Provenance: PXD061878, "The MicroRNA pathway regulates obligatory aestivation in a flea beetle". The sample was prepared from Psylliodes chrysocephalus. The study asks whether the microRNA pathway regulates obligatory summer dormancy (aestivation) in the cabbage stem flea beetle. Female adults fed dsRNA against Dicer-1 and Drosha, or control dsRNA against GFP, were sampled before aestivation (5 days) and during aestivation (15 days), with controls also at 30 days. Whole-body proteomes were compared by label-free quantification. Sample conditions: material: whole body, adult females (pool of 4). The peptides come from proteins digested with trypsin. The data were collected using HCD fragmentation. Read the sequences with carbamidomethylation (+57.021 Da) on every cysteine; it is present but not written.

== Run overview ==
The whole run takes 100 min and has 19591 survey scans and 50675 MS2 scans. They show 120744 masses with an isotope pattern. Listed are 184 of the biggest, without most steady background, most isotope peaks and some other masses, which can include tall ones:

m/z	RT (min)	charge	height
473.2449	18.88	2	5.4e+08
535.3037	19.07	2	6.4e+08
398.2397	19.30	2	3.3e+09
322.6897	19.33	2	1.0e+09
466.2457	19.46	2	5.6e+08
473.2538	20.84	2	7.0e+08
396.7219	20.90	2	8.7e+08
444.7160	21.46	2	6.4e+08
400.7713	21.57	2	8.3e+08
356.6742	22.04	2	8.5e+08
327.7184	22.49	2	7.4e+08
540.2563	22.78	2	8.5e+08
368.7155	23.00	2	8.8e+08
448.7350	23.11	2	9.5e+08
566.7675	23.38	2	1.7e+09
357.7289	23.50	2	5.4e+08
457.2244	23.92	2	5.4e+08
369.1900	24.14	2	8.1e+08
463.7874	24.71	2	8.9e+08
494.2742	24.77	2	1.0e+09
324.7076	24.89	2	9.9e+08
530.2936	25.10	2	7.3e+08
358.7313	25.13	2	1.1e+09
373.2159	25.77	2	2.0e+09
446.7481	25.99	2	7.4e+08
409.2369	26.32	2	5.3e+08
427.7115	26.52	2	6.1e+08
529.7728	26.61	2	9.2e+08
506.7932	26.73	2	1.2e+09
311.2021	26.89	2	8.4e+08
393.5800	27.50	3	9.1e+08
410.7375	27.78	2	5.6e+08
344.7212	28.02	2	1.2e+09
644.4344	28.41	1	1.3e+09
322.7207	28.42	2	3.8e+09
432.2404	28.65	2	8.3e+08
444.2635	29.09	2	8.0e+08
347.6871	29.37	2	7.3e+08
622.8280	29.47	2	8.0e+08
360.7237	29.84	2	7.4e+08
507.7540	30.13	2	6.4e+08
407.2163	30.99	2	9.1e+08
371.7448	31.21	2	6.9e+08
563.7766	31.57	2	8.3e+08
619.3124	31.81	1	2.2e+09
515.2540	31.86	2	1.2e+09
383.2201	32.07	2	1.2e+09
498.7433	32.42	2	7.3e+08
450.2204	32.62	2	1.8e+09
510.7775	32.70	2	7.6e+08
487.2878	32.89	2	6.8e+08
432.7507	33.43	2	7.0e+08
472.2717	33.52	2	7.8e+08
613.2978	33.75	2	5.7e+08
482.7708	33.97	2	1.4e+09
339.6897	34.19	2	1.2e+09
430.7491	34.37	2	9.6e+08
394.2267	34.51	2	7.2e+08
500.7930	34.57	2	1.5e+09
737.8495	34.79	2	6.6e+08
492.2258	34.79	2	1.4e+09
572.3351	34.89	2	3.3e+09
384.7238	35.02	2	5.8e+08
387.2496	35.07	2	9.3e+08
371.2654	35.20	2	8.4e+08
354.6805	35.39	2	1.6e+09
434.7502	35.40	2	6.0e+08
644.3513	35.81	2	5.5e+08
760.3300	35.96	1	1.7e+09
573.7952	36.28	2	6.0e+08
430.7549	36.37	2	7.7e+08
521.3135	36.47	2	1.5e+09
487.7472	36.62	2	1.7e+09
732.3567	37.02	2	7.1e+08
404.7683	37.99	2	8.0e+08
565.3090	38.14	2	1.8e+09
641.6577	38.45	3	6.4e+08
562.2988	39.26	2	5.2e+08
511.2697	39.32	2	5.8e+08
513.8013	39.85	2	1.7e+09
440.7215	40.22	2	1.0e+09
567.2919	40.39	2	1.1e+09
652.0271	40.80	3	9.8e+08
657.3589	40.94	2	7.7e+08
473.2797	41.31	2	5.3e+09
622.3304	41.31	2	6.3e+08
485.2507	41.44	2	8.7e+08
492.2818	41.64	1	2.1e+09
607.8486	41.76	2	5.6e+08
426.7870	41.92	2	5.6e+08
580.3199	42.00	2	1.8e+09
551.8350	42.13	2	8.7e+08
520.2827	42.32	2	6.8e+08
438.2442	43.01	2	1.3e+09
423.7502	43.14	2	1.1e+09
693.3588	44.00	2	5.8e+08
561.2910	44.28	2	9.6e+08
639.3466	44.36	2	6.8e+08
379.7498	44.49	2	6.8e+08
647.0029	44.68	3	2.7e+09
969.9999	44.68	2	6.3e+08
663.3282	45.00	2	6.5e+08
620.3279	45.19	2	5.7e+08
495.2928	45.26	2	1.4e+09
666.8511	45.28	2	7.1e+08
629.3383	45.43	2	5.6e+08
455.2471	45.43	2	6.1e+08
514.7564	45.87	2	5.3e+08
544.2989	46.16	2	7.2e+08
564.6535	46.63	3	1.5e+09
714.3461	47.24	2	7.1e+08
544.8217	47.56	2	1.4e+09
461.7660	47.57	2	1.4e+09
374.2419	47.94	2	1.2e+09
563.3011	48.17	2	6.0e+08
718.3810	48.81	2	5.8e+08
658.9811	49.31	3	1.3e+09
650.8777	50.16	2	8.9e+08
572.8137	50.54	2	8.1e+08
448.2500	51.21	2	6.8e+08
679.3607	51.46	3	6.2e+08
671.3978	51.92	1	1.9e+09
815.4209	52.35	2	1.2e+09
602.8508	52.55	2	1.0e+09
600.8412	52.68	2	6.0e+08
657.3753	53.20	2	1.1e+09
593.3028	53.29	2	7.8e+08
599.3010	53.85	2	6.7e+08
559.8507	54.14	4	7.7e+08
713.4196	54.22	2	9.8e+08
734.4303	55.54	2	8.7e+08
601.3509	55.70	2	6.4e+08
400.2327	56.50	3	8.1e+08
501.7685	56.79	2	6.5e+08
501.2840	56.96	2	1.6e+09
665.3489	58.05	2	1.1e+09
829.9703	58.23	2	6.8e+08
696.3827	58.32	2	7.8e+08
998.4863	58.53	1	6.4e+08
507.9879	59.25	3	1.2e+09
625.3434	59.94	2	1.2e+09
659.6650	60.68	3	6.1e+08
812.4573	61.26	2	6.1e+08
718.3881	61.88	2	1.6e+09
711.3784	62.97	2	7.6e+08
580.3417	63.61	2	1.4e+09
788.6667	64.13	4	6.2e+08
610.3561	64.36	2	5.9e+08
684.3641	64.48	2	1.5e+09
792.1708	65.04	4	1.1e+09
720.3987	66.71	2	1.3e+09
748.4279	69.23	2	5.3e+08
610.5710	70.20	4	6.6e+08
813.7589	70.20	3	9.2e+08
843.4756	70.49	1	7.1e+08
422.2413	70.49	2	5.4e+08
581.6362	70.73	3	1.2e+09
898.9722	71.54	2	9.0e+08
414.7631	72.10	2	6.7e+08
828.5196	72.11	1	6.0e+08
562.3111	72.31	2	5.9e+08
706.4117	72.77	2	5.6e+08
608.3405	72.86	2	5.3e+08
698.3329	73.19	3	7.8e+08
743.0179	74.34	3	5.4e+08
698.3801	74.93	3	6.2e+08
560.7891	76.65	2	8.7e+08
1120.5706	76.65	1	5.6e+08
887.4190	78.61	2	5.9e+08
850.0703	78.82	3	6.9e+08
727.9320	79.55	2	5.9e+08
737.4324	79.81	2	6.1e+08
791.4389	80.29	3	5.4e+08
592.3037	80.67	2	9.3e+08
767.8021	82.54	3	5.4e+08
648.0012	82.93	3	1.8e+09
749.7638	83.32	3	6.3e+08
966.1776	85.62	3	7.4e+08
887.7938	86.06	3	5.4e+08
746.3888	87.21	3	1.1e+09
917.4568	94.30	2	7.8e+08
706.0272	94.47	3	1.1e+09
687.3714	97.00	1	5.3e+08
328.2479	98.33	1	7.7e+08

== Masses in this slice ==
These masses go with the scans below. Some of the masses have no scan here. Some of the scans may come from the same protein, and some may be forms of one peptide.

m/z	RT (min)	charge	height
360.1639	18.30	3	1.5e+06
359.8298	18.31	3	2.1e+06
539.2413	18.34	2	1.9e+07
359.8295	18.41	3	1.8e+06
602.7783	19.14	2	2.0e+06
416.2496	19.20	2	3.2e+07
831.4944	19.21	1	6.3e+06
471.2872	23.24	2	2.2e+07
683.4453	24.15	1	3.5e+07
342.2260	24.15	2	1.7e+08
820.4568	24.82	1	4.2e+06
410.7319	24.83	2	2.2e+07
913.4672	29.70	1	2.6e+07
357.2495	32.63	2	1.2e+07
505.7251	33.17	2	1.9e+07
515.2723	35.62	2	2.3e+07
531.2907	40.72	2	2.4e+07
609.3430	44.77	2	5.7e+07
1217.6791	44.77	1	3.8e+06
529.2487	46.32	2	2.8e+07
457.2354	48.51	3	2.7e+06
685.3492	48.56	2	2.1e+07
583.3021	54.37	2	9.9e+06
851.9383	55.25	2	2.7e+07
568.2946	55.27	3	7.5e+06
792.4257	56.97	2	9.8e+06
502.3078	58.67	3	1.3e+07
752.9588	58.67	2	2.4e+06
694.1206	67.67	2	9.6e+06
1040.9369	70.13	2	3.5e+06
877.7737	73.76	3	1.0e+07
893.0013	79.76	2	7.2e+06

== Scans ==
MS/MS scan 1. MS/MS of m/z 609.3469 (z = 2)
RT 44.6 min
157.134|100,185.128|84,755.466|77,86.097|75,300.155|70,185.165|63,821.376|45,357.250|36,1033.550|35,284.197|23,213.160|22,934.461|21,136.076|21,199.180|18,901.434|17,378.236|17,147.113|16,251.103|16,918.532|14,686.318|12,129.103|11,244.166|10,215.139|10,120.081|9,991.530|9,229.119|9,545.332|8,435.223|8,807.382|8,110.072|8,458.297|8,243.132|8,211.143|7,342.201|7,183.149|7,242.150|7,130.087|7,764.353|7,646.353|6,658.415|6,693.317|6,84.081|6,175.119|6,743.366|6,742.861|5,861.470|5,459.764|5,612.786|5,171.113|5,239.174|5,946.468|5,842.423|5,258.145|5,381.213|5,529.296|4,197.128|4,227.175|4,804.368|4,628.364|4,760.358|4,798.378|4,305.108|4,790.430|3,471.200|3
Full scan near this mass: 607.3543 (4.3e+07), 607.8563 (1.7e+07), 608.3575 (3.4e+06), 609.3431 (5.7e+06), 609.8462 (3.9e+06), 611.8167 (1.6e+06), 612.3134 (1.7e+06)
Possible peptides:
- ALDYPLSTPIK (90%)
From: Uncharacterized protein (PSYICH_LOCUS8518, A0A9P0GG61)
Fragment assignments:
84.08: Imm-K-NH3
86.10: Imm-L/I
129.10: y_1-H2O
130.09: y_1-NH3
136.08: Imm-Y
147.11: y_1
157.13: a_2
183.15: PL-CO internal
185.13: b_2
211.14: PL internal
229.12: LD internal
300.16: b_3
357.25: y_3
378.24: y_7++
458.30: y_4
459.76: y_8++
545.33: y_5
658.42: y_6
755.47: y_7
918.53: y_8
1033.55: y_9
Probably co-isolated: AIVIGANMCLR (2+, m/z 609.33): y_1 175.12, b_3 284.20, y_5 693.32, y_6 764.35, y_7 821.38, y_8 934.46

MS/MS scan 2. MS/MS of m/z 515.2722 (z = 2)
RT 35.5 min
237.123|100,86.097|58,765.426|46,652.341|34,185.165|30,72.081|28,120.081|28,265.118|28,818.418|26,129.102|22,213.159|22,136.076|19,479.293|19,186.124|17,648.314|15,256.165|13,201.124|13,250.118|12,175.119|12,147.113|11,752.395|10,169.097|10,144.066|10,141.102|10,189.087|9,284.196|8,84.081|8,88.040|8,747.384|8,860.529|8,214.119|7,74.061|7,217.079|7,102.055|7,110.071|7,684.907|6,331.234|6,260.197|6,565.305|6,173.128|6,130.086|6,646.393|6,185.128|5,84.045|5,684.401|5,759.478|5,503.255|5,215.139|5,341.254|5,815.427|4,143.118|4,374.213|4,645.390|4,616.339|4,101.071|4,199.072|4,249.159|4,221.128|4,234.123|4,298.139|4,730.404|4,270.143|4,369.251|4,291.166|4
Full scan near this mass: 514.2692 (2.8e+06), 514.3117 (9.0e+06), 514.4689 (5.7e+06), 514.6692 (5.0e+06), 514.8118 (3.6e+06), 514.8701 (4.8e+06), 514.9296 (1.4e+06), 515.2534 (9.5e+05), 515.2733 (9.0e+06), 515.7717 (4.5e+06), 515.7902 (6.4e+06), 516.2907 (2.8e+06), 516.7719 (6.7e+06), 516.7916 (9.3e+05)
Possible peptides:
- TYLSNYLR (98%)
From: Uncharacterized protein (PSYICH_LOCUS8518, A0A9P0GG61)
Fragment assignments:
74.06: a_1
86.10: Imm-L/I
136.08: Imm-Y
175.12: y_1
237.12: a_2
265.12: b_2
374.21: y_6-H2O++
565.31: y_4
652.34: y_5
765.43: y_6

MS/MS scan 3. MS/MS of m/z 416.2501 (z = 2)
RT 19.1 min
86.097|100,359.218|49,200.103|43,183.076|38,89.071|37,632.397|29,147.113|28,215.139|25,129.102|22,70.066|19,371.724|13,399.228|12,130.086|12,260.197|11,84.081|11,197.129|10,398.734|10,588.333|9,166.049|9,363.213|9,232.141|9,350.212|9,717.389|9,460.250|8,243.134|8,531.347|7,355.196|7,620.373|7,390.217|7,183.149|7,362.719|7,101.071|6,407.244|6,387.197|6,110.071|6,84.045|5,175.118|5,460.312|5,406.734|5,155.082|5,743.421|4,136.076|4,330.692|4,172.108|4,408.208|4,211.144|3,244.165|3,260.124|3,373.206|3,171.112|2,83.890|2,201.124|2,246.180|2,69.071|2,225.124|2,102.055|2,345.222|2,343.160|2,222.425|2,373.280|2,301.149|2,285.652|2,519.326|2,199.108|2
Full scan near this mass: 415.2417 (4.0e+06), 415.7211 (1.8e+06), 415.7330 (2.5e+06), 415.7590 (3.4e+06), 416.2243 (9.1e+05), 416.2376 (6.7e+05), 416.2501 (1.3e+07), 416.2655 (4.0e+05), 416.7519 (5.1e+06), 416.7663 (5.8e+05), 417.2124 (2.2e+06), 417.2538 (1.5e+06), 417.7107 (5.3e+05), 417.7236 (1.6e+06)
Possible peptides:
- AQTASLLK (99%)
From: Uncharacterized protein (PSYICH_LOCUS8518, A0A9P0GG61)
Fragment assignments:
84.05: Imm-Q-NH3
84.08: Imm-K-NH3
86.10: Imm-L/I
101.07: Imm-Q
129.10: y_1-H2O
130.09: y_1-NH3
147.11: y_1
172.11: a_2
183.08: b_2-NH3
200.10: b_2
201.12: SL internal
260.12: TAS internal
260.20: y_2
301.15: b_3
371.72: y_7-H2O++
373.21: TASL internal
373.28: y_3
407.24: prec-H2O++
460.31: y_4
531.35: y_5
632.40: y_6
743.42: y_7-NH3

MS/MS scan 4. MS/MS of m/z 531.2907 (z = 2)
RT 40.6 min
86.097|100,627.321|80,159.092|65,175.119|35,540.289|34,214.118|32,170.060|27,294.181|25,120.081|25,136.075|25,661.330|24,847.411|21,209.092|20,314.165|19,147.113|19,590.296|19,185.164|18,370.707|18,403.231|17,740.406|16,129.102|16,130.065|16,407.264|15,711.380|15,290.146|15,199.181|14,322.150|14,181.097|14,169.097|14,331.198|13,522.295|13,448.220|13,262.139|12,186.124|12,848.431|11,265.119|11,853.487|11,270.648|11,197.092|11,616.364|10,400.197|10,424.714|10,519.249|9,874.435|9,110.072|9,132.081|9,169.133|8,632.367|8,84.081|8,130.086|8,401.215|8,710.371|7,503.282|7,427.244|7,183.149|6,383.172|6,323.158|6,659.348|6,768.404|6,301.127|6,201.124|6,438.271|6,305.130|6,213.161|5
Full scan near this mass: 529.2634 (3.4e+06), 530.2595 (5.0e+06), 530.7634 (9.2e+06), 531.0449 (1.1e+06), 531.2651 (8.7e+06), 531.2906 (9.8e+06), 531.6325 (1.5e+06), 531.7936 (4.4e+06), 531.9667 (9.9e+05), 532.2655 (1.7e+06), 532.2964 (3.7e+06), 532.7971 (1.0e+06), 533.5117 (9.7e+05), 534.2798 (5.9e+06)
Possible peptides:
- (pyro)-QPLLSHLDR (99%)
From: CLIC N-terminal domain-containing protein (PSYICH_LOCUS9145, A0A9P0CY72)
Fragment assignments:
86.10: Imm-L/I
110.07: Imm-H
175.12: y_1
181.10: a_2
201.12: LS internal
209.09: b_2
270.65: y_4++
290.15: y_2
294.18: a_3
314.17: y_5++
370.71: y_6++
403.23: y_3
427.24: y_7++
522.30: b_5
540.29: y_4
627.32: y_5
659.35: b_6
740.41: y_6
853.49: y_7

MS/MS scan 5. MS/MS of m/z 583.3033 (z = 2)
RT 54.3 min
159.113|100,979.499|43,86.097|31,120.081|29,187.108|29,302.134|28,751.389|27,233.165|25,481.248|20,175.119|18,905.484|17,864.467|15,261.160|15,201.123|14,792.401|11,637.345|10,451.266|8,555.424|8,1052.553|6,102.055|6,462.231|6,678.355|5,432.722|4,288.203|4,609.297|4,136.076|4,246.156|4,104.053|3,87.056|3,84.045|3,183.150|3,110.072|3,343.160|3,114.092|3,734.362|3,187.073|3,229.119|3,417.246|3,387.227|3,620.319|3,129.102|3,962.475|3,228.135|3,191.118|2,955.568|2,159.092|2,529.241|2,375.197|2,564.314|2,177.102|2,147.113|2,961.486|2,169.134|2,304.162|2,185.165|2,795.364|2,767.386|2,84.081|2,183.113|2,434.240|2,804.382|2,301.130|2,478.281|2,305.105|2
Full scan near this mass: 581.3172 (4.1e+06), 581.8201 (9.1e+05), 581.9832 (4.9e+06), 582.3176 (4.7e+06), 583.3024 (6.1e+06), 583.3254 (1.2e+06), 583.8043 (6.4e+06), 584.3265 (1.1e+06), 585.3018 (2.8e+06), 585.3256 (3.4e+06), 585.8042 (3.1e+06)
Possible peptides:
- SVDINWYLR (99%)
From: Ubiquinone biosynthesis protein (PSYICH_LOCUS2967, A0A9P0G906)
Fragment assignments:
86.10: Imm-L/I
87.06: Imm-N
136.08: Imm-Y
159.09: Imm-W
159.11: a_2
175.12: y_1
187.11: b_2
201.12: DI-CO internal
228.14: IN internal
229.12: DI internal
288.20: y_2
301.13: NW internal
302.13: b_3
343.16: DIN internal
434.24: y_3-NH3
451.27: y_3
481.25: y_7-H2O++
529.24: DINW internal
620.32: y_4-NH3
637.35: y_4
734.36: y_5-NH3
751.39: y_5
864.47: y_6
961.49: y_7-H2O
962.48: y_7-NH3
979.50: y_7

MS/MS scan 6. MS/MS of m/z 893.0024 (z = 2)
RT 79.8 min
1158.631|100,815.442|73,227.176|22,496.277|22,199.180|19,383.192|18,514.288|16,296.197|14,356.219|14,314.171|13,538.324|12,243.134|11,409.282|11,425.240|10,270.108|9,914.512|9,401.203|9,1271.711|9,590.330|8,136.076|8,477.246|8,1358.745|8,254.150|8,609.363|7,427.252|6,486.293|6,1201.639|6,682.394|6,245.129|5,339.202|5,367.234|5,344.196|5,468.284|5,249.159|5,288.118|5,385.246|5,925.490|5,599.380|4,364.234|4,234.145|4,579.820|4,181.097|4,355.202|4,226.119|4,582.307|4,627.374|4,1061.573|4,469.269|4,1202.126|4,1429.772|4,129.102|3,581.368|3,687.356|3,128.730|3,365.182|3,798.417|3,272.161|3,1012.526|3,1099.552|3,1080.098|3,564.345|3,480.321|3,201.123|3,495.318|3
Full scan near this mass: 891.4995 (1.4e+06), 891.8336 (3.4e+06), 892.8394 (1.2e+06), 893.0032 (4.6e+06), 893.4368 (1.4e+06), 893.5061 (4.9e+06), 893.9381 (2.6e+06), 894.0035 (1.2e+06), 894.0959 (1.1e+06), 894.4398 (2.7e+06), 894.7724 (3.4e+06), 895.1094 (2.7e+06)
Possible peptides:
- ILEASLPFVPQLGWSK (99%)
From: Ubiquinone biosynthesis protein (PSYICH_LOCUS2967, A0A9P0G906)
Fragment assignments:
129.10: y_1-H2O
199.18: a_2
201.12: SL internal
226.12: PQ internal
227.18: b_2
234.15: y_2
243.13: LE internal
245.13: PF internal
254.15: ASL-H2O internal
270.11: EAS-H2O internal
272.16: ASL internal
288.12: EAS internal
314.17: LEA internal
339.20: PQL internal
344.20: PFV internal
356.22: b_3
401.20: LEAS internal
427.25: b_4
477.25: y_4
486.29: a_5
496.28: b_5-H2O
514.29: b_5
579.82: y_10++
582.31: PQLGW internal
590.33: y_5
599.38: a_6
609.36: b_6-H2O
627.37: b_6
682.39: PFVPQL internal
798.42: y_7-NH3
815.44: y_7
914.51: y_8
1061.57: y_9
1158.63: y_10
1271.71: y_11
1358.75: y_12
1429.77: y_13

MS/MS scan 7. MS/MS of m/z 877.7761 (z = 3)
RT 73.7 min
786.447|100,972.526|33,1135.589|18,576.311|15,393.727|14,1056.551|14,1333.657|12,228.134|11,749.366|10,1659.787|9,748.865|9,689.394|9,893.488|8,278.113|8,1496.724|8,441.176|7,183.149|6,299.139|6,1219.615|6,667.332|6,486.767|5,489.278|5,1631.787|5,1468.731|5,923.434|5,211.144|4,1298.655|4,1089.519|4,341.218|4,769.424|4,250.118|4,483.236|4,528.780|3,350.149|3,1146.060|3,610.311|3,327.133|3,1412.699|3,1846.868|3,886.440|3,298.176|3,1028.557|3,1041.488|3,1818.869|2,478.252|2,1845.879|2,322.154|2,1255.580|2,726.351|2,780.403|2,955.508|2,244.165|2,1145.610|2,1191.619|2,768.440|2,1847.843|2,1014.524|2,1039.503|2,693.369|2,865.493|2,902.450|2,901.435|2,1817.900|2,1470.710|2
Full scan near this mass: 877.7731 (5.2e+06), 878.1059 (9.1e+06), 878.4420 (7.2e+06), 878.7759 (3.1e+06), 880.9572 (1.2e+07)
Possible peptides:
- YYRPLSLYYNYYWPLSSLNR (99%)
From: Uncharacterized protein (PSYICH_LOCUS8518, A0A9P0GG61)
Fragment assignments:
183.15: PL-CO internal
211.14: PL internal
228.13: LN internal
250.12: YN-CO internal
278.11: YN internal
298.18: PLS internal
299.14: a_2
322.15: YW-CO internal
327.13: b_2
350.15: YW internal
393.73: y_7++
441.18: YYN internal
478.25: y_8-NH3++
483.24: b_3
486.77: y_8++
489.28: y_4
528.78: b_8++
576.31: y_5
610.31: b_9++
667.33: b_10++
689.39: y_6
693.37: b_5
748.87: b_11++
749.37: b_11++ isotope
768.44: y_7-H2O
769.42: y_7-NH3
780.40: b_6
786.45: y_7
865.49: a_7
893.49: b_7
923.43: b_13++
955.51: y_8-NH3
972.53: y_8
1028.56: a_8
1056.55: b_8
1135.59: y_9
1191.62: a_9
1219.62: b_9
1298.66: y_10
1333.66: b_10
1412.70: y_11
1468.73: a_11
1496.72: b_11
1631.79: a_12
1659.79: b_12
1845.88: b_13
1846.87: b_13 isotope

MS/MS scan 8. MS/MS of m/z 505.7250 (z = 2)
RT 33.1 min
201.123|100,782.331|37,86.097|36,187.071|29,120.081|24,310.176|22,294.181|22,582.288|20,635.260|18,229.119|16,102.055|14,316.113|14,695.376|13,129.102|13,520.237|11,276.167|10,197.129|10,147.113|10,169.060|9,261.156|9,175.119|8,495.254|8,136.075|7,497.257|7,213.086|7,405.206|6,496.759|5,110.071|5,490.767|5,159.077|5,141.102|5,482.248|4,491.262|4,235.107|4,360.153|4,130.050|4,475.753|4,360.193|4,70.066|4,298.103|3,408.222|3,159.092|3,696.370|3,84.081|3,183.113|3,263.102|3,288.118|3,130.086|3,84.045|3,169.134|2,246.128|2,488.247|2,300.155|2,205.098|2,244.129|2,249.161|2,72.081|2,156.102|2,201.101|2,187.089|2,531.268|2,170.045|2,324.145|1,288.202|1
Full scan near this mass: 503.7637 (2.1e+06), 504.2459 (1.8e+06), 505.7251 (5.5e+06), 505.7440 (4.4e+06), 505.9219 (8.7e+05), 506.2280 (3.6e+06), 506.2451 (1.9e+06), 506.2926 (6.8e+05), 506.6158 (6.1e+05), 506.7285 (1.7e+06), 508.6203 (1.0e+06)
Possible peptides:
- DIFDDETR (90%)
From: Uncharacterized protein (PSYICH_LOCUS8518, A0A9P0GG61)
Fragment assignments:
84.05: Imm-E-H2O
86.10: Imm-L/I
102.06: Imm-E
120.08: Imm-F
175.12: y_1
201.12: a_2
229.12: b_2
235.11: FD-CO internal
263.10: FD internal
276.17: y_2
405.21: y_3
520.24: y_4
635.26: y_5
782.33: y_6

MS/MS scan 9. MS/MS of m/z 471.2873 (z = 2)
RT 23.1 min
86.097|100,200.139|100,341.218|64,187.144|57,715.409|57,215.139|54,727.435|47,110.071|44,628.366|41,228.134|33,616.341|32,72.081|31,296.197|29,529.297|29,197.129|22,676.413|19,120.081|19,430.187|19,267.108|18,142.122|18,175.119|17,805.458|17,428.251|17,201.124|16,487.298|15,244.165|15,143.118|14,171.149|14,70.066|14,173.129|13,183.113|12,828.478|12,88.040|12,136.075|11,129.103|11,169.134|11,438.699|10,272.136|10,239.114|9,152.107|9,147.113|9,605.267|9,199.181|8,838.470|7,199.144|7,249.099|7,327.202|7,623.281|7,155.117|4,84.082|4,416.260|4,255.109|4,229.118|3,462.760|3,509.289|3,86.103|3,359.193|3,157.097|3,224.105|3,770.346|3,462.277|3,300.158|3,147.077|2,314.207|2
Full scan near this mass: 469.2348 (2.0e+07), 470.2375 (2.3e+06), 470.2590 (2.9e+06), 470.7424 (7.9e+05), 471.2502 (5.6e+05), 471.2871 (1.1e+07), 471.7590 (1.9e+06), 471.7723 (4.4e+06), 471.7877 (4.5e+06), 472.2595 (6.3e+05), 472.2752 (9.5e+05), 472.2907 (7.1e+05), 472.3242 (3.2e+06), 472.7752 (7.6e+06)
Possible peptides:
- LTVVTSPPK (99%)
From: Uncharacterized protein (PSYICH_LOCUS8518, A0A9P0GG61)
Fragment assignments:
70.07: Imm-P
72.08: Imm-V
84.08: Imm-K-NH3
86.10: Imm-L/I
129.10: y_1-H2O
147.11: y_1
171.15: VV-CO internal
173.13: TV-CO internal
183.11: TV-H2O internal
187.14: a_2
197.13: b_2-H2O
199.14: VV internal
201.12: TV internal
215.14: b_2
244.17: y_2
296.20: b_3-H2O
314.21: b_3
341.22: y_3
428.25: y_4
462.28: prec-H2O++
529.30: y_5
628.37: y_6
727.44: y_7
828.48: y_8

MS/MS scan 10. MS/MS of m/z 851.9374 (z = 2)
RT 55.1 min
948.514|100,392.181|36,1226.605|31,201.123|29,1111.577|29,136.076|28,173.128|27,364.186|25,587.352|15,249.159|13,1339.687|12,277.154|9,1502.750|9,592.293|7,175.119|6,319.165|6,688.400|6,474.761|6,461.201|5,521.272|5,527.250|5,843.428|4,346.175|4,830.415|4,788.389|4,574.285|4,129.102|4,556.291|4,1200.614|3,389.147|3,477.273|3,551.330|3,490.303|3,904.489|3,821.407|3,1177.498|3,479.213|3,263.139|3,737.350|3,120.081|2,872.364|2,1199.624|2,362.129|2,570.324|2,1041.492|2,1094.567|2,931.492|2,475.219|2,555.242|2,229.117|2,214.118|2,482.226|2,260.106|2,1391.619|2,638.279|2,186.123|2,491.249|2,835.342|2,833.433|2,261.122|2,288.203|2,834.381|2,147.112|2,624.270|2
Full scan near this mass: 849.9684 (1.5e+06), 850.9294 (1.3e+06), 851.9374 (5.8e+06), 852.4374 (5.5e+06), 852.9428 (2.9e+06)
Possible peptides:
- TVYLDYPYTPTTLR (99%)
From: Uncharacterized protein (PSYICH_LOCUS8518, A0A9P0GG61)
Fragment assignments:
136.08: Imm-Y
173.13: a_2
175.12: y_1
201.12: b_2
229.12: LD internal
249.16: YL-CO internal
261.12: YP internal
263.14: VY internal
277.15: YL internal
288.20: y_2
346.18: b_3-H2O
364.19: b_3
392.18: YLD internal
474.76: y_8++
477.27: b_4
490.30: y_4
491.25: VYLD internal
555.24: YLDY internal
556.29: y_9++
570.32: y_5-NH3
574.29: b_5-H2O
587.35: y_5
592.29: b_5
688.40: y_6
737.35: b_6-H2O
843.43: prec-NH3++
931.49: y_8-NH3
948.51: y_8
1111.58: y_9
1226.61: y_10
1339.69: y_11
1502.75: y_12

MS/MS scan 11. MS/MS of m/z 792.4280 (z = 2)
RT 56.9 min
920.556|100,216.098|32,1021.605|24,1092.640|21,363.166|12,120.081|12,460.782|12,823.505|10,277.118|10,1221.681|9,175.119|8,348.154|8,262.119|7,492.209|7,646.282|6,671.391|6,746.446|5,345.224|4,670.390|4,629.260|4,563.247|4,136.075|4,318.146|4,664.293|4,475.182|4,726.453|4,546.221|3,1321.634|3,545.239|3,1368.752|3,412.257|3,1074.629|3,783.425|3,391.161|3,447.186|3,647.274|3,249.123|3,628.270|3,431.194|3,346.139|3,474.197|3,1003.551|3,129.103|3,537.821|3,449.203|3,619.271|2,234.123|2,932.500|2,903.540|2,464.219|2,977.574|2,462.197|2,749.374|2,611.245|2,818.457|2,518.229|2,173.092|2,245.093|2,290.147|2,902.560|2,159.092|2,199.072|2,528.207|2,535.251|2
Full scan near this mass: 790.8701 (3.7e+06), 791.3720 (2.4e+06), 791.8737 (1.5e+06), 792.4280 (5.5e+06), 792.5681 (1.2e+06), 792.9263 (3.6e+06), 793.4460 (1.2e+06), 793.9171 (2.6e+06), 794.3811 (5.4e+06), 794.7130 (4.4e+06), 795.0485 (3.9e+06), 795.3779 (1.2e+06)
Possible peptides:
- TNFEATPPPILIDR (99%)
From: CLIC N-terminal domain-containing protein (PSYICH_LOCUS9145, A0A9P0CY72)
Fragment assignments:
120.08: Imm-F
173.09: AT internal
175.12: y_1
199.07: b_2-NH3
216.10: b_2
234.12: NF-CO internal
249.12: FE-CO internal
262.12: NF internal
277.12: FE internal
290.15: y_2
346.14: b_3-NH3
348.15: FEA internal
363.17: b_3
391.16: NFE internal
412.26: y_7++
449.20: FEAT internal
460.78: y_8++
462.20: NFEA internal
474.20: b_4-H2O
475.18: b_4-NH3
492.21: b_4
535.25: a_5
537.82: y_10-H2O++
545.24: b_5-H2O
546.22: b_5-NH3
563.25: b_5
646.28: b_6-H2O
647.27: b_6-NH3
664.29: b_6
726.45: y_6
783.43: prec-H2O++
823.51: y_7
920.56: y_8
1021.61: y_9
1074.63: y_10-H2O
1092.64: y_10
1221.68: y_11
1368.75: y_12

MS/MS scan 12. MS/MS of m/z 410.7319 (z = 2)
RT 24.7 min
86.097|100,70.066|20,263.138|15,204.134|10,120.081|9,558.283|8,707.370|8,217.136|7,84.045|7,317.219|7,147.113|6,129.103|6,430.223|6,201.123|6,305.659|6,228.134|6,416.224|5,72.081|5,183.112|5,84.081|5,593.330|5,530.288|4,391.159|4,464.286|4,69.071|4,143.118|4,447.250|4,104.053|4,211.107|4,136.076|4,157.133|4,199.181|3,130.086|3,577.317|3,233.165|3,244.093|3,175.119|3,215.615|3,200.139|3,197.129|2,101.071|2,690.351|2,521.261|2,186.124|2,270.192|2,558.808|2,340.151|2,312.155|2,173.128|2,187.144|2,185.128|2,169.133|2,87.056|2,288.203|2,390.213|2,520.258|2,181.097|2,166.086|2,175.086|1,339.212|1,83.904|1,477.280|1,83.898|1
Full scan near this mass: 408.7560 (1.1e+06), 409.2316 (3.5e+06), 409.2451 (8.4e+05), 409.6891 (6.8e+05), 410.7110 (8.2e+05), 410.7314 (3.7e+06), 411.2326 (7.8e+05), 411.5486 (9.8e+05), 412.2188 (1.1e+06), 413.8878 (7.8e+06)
Possible peptides:
- INEFLGK (99%)
From: CLIC N-terminal domain-containing protein (PSYICH_LOCUS9145, A0A9P0CY72)
Fragment assignments:
84.05: Imm-E-H2O
84.08: Imm-K-NH3
86.10: Imm-L/I
87.06: Imm-N
120.08: Imm-F
129.10: y_1-H2O
130.09: y_1-NH3
147.11: y_1
186.12: y_2-H2O
200.14: a_2
204.13: y_2
211.11: b_2-NH3
228.13: b_2
244.09: NE internal
317.22: y_3
340.15: b_3-NH3
391.16: NEF internal
464.29: y_4
593.33: y_5
690.35: y_6-NH3
707.37: y_6

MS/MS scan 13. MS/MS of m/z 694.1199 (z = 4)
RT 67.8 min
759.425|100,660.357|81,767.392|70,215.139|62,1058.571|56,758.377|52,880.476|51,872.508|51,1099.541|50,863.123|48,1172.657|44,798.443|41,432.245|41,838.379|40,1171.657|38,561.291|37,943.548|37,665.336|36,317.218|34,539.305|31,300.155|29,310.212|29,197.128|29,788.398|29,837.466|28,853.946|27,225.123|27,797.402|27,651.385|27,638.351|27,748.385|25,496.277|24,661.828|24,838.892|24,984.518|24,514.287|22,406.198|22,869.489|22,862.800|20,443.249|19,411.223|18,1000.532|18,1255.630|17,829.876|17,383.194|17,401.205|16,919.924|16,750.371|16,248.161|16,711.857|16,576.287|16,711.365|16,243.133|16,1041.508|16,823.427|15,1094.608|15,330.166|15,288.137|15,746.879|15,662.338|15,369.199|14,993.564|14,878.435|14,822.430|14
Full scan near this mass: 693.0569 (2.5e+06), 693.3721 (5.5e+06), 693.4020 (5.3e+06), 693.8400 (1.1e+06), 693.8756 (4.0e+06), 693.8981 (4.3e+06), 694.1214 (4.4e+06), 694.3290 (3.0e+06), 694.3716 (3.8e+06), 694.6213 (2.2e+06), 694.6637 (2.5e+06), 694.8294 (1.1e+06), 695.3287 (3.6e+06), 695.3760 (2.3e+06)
Possible peptides:
- SVPGGHNLFVQDKEVATLIENLYTK selected as M+1 (85%)
From: CLIC N-terminal domain-containing protein (PSYICH_LOCUS9145, A0A9P0CY72)
Fragment assignments:
248.16: y_2
411.22: y_3
638.35: y_5
750.37: y_6-NH3
767.39: y_6
880.48: y_7
993.56: y_8
1094.61: y_9

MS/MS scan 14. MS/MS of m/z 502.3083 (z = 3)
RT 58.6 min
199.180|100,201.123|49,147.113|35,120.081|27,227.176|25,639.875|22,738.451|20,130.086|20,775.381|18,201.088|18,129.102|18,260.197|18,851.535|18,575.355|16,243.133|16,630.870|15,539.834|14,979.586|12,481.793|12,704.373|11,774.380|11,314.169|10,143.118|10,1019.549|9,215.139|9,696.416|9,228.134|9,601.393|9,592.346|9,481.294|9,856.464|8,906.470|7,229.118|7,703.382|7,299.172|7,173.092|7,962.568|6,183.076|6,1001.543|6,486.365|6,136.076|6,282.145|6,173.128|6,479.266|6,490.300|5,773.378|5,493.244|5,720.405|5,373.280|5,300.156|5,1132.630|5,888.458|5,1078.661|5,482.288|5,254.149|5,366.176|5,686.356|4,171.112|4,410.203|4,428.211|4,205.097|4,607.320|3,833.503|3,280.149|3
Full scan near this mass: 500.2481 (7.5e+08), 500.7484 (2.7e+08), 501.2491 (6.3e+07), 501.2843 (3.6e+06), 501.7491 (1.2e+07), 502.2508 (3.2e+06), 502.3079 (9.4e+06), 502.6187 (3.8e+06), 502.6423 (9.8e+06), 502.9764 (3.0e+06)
Possible peptides:
- LLEAVQLHDLLIK (99%)
From: Ubiquinone biosynthesis protein (PSYICH_LOCUS2967, A0A9P0G906)
Fragment assignments:
129.10: y_1-H2O
130.09: y_1-NH3
143.12: AV-CO internal
147.11: y_1
171.11: AV internal
173.09: EA-CO internal
183.08: EA-H2O internal
199.18: a_2
201.09: EA internal
201.12: DL-CO internal
215.14: LE-CO internal
227.18: b_2
228.13: VQ internal
229.12: DL internal
243.13: LE internal
260.20: y_2
282.15: EAV-H2O internal
299.17: AVQ internal
300.16: EAV internal
314.17: LEA internal
366.18: LHD internal
373.28: y_3
428.21: EAVQ internal
481.29: y_8-H2O++
486.37: y_4
490.30: y_8++
539.83: y_9++
575.36: y_10++
601.39: y_5
630.87: y_11-H2O++
639.88: y_11++
696.42: y_12++
738.45: y_6
851.54: y_7
962.57: y_8-NH3
979.59: y_8
1001.54: b_9-H2O
1019.55: b_9
1078.66: y_9
1132.63: b_10

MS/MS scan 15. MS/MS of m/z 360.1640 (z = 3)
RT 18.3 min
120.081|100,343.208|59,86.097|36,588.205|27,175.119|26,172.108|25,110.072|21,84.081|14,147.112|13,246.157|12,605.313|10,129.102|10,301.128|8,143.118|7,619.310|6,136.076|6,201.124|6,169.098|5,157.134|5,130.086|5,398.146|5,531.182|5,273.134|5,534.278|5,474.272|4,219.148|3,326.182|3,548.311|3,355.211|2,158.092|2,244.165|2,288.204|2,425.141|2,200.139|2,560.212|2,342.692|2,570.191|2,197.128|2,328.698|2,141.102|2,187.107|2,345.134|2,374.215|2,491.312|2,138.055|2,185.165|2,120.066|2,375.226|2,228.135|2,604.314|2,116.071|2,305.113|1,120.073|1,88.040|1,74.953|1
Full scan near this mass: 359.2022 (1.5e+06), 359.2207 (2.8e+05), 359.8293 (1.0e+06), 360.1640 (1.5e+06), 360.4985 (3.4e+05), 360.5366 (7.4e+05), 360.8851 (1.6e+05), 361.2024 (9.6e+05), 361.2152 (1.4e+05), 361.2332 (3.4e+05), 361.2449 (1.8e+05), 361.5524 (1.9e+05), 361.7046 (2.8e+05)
Possible peptides:
- HYDDGFPAR selected as M+1 (99%)
From: Uncharacterized protein (PSYICH_LOCUS8518, A0A9P0GG61)
Fragment assignments:
88.04: Imm-D
110.07: Imm-H
120.08: Imm-F
136.08: Imm-Y
141.10: PA-CO internal
158.09: y_1-NH3
169.10: PA internal
172.11: y_3++
175.12: y_1
246.16: y_2
273.13: a_2
301.13: b_2
326.18: y_3-NH3
343.21: y_3
398.15: b_3-H2O
531.18: b_4
560.21: a_5
570.19: b_5-H2O
588.21: b_5

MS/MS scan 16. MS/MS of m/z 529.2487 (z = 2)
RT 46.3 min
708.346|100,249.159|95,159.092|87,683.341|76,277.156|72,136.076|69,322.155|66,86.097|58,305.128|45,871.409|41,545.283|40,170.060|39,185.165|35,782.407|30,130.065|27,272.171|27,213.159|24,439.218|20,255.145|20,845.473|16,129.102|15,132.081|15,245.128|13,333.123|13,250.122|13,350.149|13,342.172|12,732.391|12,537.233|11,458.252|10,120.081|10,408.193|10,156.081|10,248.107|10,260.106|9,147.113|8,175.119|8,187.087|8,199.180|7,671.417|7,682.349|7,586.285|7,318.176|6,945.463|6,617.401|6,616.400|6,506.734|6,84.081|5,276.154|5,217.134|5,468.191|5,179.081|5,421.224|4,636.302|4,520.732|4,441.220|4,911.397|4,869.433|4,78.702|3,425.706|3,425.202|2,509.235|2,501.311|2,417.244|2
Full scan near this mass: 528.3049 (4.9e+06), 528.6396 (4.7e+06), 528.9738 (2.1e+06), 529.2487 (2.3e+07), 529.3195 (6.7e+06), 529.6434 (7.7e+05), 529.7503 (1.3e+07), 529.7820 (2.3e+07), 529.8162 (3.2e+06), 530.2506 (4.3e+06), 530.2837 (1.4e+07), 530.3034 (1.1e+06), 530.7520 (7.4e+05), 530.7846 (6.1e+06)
Possible peptides:
- WYYSWPR (99%)
From: Uncharacterized protein (PSYICH_LOCUS8518, A0A9P0GG61)
Fragment assignments:
136.08: Imm-Y
159.09: Imm-W
175.12: y_1
255.15: y_2-NH3
272.17: y_2
322.16: a_2
350.15: b_2
441.22: y_3-NH3
458.25: y_3
520.73: prec-NH3++
545.28: y_4
708.35: y_5
871.41: y_6
Probably co-isolated: LYVPFYEK (2+, m/z 529.78): y_1 147.11, y_2 276.15, b_2 277.16, y_3 439.22, y_4 586.29, y_5 683.34, y_6 782.41

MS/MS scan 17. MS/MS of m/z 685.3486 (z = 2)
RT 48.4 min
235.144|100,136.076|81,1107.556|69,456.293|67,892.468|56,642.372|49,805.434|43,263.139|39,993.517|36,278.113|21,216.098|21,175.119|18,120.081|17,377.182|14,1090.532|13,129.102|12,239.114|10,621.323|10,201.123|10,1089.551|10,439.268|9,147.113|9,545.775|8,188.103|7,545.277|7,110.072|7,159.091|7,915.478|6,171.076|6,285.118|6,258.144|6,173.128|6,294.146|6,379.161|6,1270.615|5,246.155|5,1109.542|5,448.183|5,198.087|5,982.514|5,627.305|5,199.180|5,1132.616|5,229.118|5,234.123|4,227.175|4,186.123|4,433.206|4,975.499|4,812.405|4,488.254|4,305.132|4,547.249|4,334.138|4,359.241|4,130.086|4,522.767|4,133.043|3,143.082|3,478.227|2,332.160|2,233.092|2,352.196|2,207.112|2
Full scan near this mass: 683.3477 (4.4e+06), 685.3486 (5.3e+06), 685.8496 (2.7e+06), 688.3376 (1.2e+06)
Possible peptides:
- VYNTSYWPLAR (99%)
From: Uncharacterized protein (PSYICH_LOCUS8518, A0A9P0GG61)
Fragment assignments:
136.08: Imm-Y
159.09: Imm-W
175.12: y_1
188.10: NT-CO internal
198.09: NT-H2O internal
216.10: NT internal
235.14: a_2
246.16: y_2
263.14: b_2
278.11: YN internal
359.24: y_3
377.18: b_3
379.16: YNT internal
439.27: y_4-NH3
456.29: y_4
478.23: b_4
488.25: y_8-H2O++
545.28: y_9-H2O++
545.78: y_9-NH3++
547.25: b_5-H2O
627.31: y_10-NH3++
642.37: y_5
805.43: y_6
892.47: y_7
975.50: y_8-H2O
993.52: y_8
1089.55: y_9-H2O
1090.53: y_9-NH3
1107.56: y_9
1270.62: y_10

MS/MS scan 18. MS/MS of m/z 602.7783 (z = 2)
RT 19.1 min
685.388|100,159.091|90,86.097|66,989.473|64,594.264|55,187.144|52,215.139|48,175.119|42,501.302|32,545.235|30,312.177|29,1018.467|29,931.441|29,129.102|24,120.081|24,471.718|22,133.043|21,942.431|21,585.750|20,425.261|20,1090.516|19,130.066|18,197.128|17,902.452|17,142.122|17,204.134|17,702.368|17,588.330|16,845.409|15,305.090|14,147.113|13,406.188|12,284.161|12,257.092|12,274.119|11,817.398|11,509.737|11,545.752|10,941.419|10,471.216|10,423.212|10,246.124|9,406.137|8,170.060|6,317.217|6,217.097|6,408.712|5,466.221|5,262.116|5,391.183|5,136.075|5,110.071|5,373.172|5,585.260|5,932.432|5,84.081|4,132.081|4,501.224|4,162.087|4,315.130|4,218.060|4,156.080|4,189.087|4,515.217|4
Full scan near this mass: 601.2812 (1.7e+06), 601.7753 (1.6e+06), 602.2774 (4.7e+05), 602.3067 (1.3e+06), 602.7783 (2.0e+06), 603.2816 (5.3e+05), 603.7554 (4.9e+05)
Possible peptides:
- WSNDNYIHR (99%)
From: Uncharacterized protein (PSYICH_LOCUS8518, A0A9P0GG61)
Fragment assignments:
86.10: Imm-L/I
110.07: Imm-H
136.08: Imm-Y
159.09: Imm-W
175.12: y_1
246.12: a_2
274.12: b_2
312.18: y_2
425.26: y_3
466.22: y_7++
501.22: y_8-NH3++
509.74: y_8++
588.33: y_4
594.26: prec-NH3++
702.37: y_5
817.40: y_6
931.44: y_7
1018.47: y_8
Probably co-isolated: ITSGCPSPSLGK (2+, m/z 602.31): y_1 147.11, y_2 204.13, b_2 215.14, y_3 317.22, y_5 501.30, y_7 685.39, y_10 989.47, y_11 1090.52

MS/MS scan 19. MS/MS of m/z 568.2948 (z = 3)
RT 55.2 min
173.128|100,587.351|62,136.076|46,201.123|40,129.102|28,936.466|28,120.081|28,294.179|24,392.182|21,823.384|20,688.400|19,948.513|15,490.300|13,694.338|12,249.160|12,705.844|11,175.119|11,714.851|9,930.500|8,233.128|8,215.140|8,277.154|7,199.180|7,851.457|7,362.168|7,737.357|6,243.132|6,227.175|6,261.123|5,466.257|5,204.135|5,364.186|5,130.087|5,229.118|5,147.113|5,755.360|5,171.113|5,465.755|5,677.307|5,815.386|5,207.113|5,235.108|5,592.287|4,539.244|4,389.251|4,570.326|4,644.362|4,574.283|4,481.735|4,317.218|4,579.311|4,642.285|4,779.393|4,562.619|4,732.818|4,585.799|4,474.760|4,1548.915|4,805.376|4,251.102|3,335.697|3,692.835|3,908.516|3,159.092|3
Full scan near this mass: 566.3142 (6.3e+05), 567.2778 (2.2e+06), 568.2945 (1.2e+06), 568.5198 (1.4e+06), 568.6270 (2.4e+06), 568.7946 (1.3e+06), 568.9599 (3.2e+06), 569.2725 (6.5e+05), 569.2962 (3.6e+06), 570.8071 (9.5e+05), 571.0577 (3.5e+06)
Same neutral mass as scan 10, in a different charge state and at about the same time. Recurring here: that scan's b_2, b_3, y_1, y_4, y_5, y_6, y_8 and y_8++.
Possible peptides:
- TVYLDYPYTPTTLR (99%)
From: Uncharacterized protein (PSYICH_LOCUS8518, A0A9P0GG61)
Fragment assignments:
136.08: Imm-Y
173.13: a_2
175.12: y_1
201.12: b_2
215.14: TL internal
229.12: LD internal
233.13: YP-CO internal
249.16: YL-CO internal
261.12: YP internal
277.15: YL internal
294.18: y_5++
335.70: y_6-H2O++
362.17: PYT internal
364.19: b_3
389.25: y_3
392.18: YLD internal
465.76: y_8-H2O++
466.26: y_8-H2O++ isotope
474.76: y_8++
490.30: y_4
562.62: prec-NH3+++
570.33: y_5-NH3
574.28: b_5-H2O
587.35: y_5
688.40: y_6
737.36: b_6-H2O
755.36: b_6
851.46: y_7
930.50: y_8-H2O
948.51: y_8

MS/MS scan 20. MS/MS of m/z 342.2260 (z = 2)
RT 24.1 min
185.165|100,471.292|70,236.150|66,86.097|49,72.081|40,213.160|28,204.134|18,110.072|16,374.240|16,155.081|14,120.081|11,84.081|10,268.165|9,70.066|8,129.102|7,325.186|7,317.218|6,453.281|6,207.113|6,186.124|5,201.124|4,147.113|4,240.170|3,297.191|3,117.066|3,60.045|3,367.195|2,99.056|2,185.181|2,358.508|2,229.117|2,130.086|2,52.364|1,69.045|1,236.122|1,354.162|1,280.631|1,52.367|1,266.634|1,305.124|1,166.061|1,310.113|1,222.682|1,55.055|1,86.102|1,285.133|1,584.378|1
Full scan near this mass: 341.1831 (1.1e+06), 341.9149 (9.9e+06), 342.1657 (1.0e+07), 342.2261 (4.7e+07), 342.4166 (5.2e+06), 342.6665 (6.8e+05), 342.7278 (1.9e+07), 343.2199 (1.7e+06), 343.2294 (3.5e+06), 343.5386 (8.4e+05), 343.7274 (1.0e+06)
Possible peptides:
- VLPGLGK (95%)
From: Uncharacterized protein (PSYICH_LOCUS8518, A0A9P0GG61)
Fragment assignments:
70.07: Imm-P
72.08: Imm-V
84.08: Imm-K-NH3
86.10: Imm-L/I
129.10: y_1-H2O
130.09: y_1-NH3
147.11: y_1
155.08: PG internal
185.17: a_2
186.12: y_2-H2O
204.13: y_2
213.16: b_2
236.15: y_5++
268.17: LPG internal
317.22: y_3
325.19: PGLG internal
374.24: y_4
471.29: y_5
584.38: y_6

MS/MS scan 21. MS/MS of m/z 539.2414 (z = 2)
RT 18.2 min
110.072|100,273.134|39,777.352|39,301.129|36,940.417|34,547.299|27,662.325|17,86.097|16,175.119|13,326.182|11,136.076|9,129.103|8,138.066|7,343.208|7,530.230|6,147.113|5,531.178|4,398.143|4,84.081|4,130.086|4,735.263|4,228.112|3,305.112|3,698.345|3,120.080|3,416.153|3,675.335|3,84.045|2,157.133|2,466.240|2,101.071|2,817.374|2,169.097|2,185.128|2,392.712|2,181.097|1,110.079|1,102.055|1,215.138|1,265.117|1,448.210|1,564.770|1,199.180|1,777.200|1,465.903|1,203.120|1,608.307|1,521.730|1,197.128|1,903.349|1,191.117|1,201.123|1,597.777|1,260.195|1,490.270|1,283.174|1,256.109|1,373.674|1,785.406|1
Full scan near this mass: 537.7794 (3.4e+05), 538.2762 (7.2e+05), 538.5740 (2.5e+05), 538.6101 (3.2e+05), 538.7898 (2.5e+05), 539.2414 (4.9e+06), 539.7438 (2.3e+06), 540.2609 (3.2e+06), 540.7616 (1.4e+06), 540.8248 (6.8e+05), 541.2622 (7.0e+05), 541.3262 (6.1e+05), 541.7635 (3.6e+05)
Possible peptides:
- HYDDGFPAR (99%)
From: Uncharacterized protein (PSYICH_LOCUS8518, A0A9P0GG61)
Fragment assignments:
110.07: Imm-H
120.08: Imm-F
136.08: Imm-Y
169.10: PA internal
175.12: y_1
273.13: a_2
301.13: b_2
326.18: y_3-NH3
343.21: y_3
398.14: b_3-H2O
416.15: b_3
490.27: y_4
530.23: prec-H2O++
531.18: b_4
547.30: y_5
662.33: y_6
735.26: b_6
777.35: y_7
940.42: y_8

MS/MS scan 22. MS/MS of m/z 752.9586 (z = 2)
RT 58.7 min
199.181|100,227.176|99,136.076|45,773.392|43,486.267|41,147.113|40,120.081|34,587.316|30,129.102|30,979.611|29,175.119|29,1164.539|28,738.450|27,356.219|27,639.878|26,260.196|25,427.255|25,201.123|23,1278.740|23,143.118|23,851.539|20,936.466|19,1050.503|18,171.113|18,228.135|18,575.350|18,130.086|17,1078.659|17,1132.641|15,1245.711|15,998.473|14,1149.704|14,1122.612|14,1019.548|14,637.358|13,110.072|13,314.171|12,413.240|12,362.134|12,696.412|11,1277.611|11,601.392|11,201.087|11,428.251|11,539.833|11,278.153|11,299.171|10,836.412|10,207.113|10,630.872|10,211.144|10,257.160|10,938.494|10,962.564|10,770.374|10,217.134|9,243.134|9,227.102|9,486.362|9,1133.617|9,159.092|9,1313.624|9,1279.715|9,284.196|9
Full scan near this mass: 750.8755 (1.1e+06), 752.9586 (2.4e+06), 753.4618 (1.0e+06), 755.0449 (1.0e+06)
Same neutral mass as scan 14, at another charge and at about the same time. Shared peaks include scan 14's y_5, y_6, y_7, y_9, y_9++, y_10++, y_11++ and y_12++.
Possible peptides:
- LLEAVQLHDLLIK (99%)
From: Ubiquinone biosynthesis protein (PSYICH_LOCUS2967, A0A9P0G906)
Fragment assignments:
110.07: Imm-H
129.10: y_1-H2O
130.09: y_1-NH3
143.12: AV-CO internal
147.11: y_1
171.11: AV internal
199.18: a_2
201.09: EA internal
227.18: b_2
228.14: VQ internal
243.13: LE internal
260.20: y_2
299.17: AVQ internal
314.17: LEA internal
356.22: b_3
413.24: LEAV internal
427.26: b_4
486.36: y_4
539.83: y_9++
575.35: y_10++
601.39: y_5
630.87: y_11-H2O++
637.36: b_6-NH3
639.88: y_11++
696.41: y_12++
738.45: y_6
851.54: y_7
962.56: y_8-NH3
979.61: y_8
1019.55: b_9
1078.66: y_9
1132.64: b_10
1149.70: y_10
1245.71: b_11
1278.74: y_11

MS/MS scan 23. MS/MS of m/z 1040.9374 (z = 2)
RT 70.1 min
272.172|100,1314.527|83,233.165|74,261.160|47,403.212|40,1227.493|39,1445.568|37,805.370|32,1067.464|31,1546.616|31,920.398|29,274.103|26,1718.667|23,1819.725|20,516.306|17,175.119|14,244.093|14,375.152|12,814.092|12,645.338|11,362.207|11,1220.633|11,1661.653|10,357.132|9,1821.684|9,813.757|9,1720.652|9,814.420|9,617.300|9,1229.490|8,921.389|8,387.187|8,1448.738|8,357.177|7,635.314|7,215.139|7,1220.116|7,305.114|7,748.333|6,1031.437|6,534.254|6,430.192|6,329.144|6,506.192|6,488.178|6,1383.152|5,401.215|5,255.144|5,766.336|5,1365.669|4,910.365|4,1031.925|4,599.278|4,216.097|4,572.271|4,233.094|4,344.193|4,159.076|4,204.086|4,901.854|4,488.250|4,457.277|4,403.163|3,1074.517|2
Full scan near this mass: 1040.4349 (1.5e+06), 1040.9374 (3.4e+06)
Possible peptides:
- FLTGDTMSCFDCELMPR selected as M+1 (99%)
From: CLIC N-terminal domain-containing protein (PSYICH_LOCUS9145, A0A9P0CY72)
Fragment assignments:
159.08: TG internal
175.12: y_1
215.14: LT internal
233.09: TM internal
233.17: a_2
255.14: y_2-NH3
261.16: b_2
272.17: y_2
274.10: TGD internal
344.19: b_3-H2O
362.21: b_3
375.15: TGDT internal
387.19: LTGD internal
401.22: b_4-H2O
403.16: CEL internal
403.21: y_3
534.25: b_5
645.34: y_5
748.33: b_7-H2O
805.37: y_6
901.85: y_15-NH3++
910.37: y_15++
920.40: y_7
1031.44: prec-H2O++
1031.93: prec-NH3++
1067.46: y_8
1227.49: y_9
1314.53: y_10
1445.57: y_11
1546.62: y_12
1661.65: y_13
1718.67: y_14
1819.73: y_15

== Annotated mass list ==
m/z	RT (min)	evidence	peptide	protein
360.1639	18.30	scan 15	HYDDGFPAR selected as M+1	Uncharacterized protein (A0A9P0GG61)
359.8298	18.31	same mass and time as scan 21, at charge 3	HYDDGFPAR	Uncharacterized protein (A0A9P0GG61)
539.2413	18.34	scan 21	HYDDGFPAR	Uncharacterized protein (A0A9P0GG61)
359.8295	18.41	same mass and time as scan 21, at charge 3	HYDDGFPAR	Uncharacterized protein (A0A9P0GG61)
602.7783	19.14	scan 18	WSNDNYIHR	Uncharacterized protein (A0A9P0GG61)
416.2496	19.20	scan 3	AQTASLLK	Uncharacterized protein (A0A9P0GG61)
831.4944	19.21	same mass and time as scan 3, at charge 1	AQTASLLK	Uncharacterized protein (A0A9P0GG61)
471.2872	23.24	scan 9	LTVVTSPPK	Uncharacterized protein (A0A9P0GG61)
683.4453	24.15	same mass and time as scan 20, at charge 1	VLPGLGK	Uncharacterized protein (A0A9P0GG61)
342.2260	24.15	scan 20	VLPGLGK	Uncharacterized protein (A0A9P0GG61)
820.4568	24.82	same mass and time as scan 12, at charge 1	INEFLGK	CLIC N-terminal domain-containing protein (A0A9P0CY72)
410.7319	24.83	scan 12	INEFLGK	CLIC N-terminal domain-containing protein (A0A9P0CY72)
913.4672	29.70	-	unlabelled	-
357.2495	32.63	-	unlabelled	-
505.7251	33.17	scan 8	DIFDDETR	Uncharacterized protein (A0A9P0GG61)
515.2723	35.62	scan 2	TYLSNYLR	Uncharacterized protein (A0A9P0GG61)
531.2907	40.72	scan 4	(pyro)-QPLLSHLDR	CLIC N-terminal domain-containing protein (A0A9P0CY72)
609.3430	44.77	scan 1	ALDYPLSTPIK	Uncharacterized protein (A0A9P0GG61)
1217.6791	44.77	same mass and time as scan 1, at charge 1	ALDYPLSTPIK	Uncharacterized protein (A0A9P0GG61)
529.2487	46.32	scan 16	WYYSWPR	Uncharacterized protein (A0A9P0GG61)
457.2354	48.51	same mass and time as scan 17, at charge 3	VYNTSYWPLAR	Uncharacterized protein (A0A9P0GG61)
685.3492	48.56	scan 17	VYNTSYWPLAR	Uncharacterized protein (A0A9P0GG61)
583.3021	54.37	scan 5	SVDINWYLR	Ubiquinone biosynthesis protein (A0A9P0G906)
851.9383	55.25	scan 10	TVYLDYPYTPTTLR	Uncharacterized protein (A0A9P0GG61)
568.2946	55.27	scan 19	TVYLDYPYTPTTLR	Uncharacterized protein (A0A9P0GG61)
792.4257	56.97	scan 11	TNFEATPPPILIDR	CLIC N-terminal domain-containing protein (A0A9P0CY72)
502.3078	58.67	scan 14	LLEAVQLHDLLIK	Ubiquinone biosynthesis protein (A0A9P0G906)
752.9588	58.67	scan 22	LLEAVQLHDLLIK	Ubiquinone biosynthesis protein (A0A9P0G906)
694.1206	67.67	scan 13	SVPGGHNLFVQDKEVATLIENLYTK selected as M+1	CLIC N-terminal domain-containing protein (A0A9P0CY72)
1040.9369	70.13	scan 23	FLTGDTMSCFDCELMPR selected as M+1	CLIC N-terminal domain-containing protein (A0A9P0CY72)
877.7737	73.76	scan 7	YYRPLSLYYNYYWPLSSLNR	Uncharacterized protein (A0A9P0GG61)
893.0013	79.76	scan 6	ILEASLPFVPQLGWSK	Ubiquinone biosynthesis protein (A0A9P0G906)

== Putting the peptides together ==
- Scans 1, 2, 3, 7, 8, 9, 10, 15, 16, 17, 18, 19, 20 and 21: 12 peptides of Uncharacterized protein (PSYICH_LOCUS8518, A0A9P0GG61). These scans cover residues 35-41, 60-68, 143-168, 208-232, 245-264, 296-303, 307-314 and 336-353 of its 888 residues.
- Scans 4, 11, 12, 13 and 23: 5 peptides of CLIC N-terminal domain-containing protein (PSYICH_LOCUS9145, A0A9P0CY72). These scans cover residues 76-89, 106-130, 148-163 and 168-184 of its 263 residues.
- Scans 5, 6, 14 and 22: 3 peptides of Ubiquinone biosynthesis protein (PSYICH_LOCUS2967, A0A9P0G906). These scans cover residues 584-599, 713-721 and 755-767 of its 796 residues.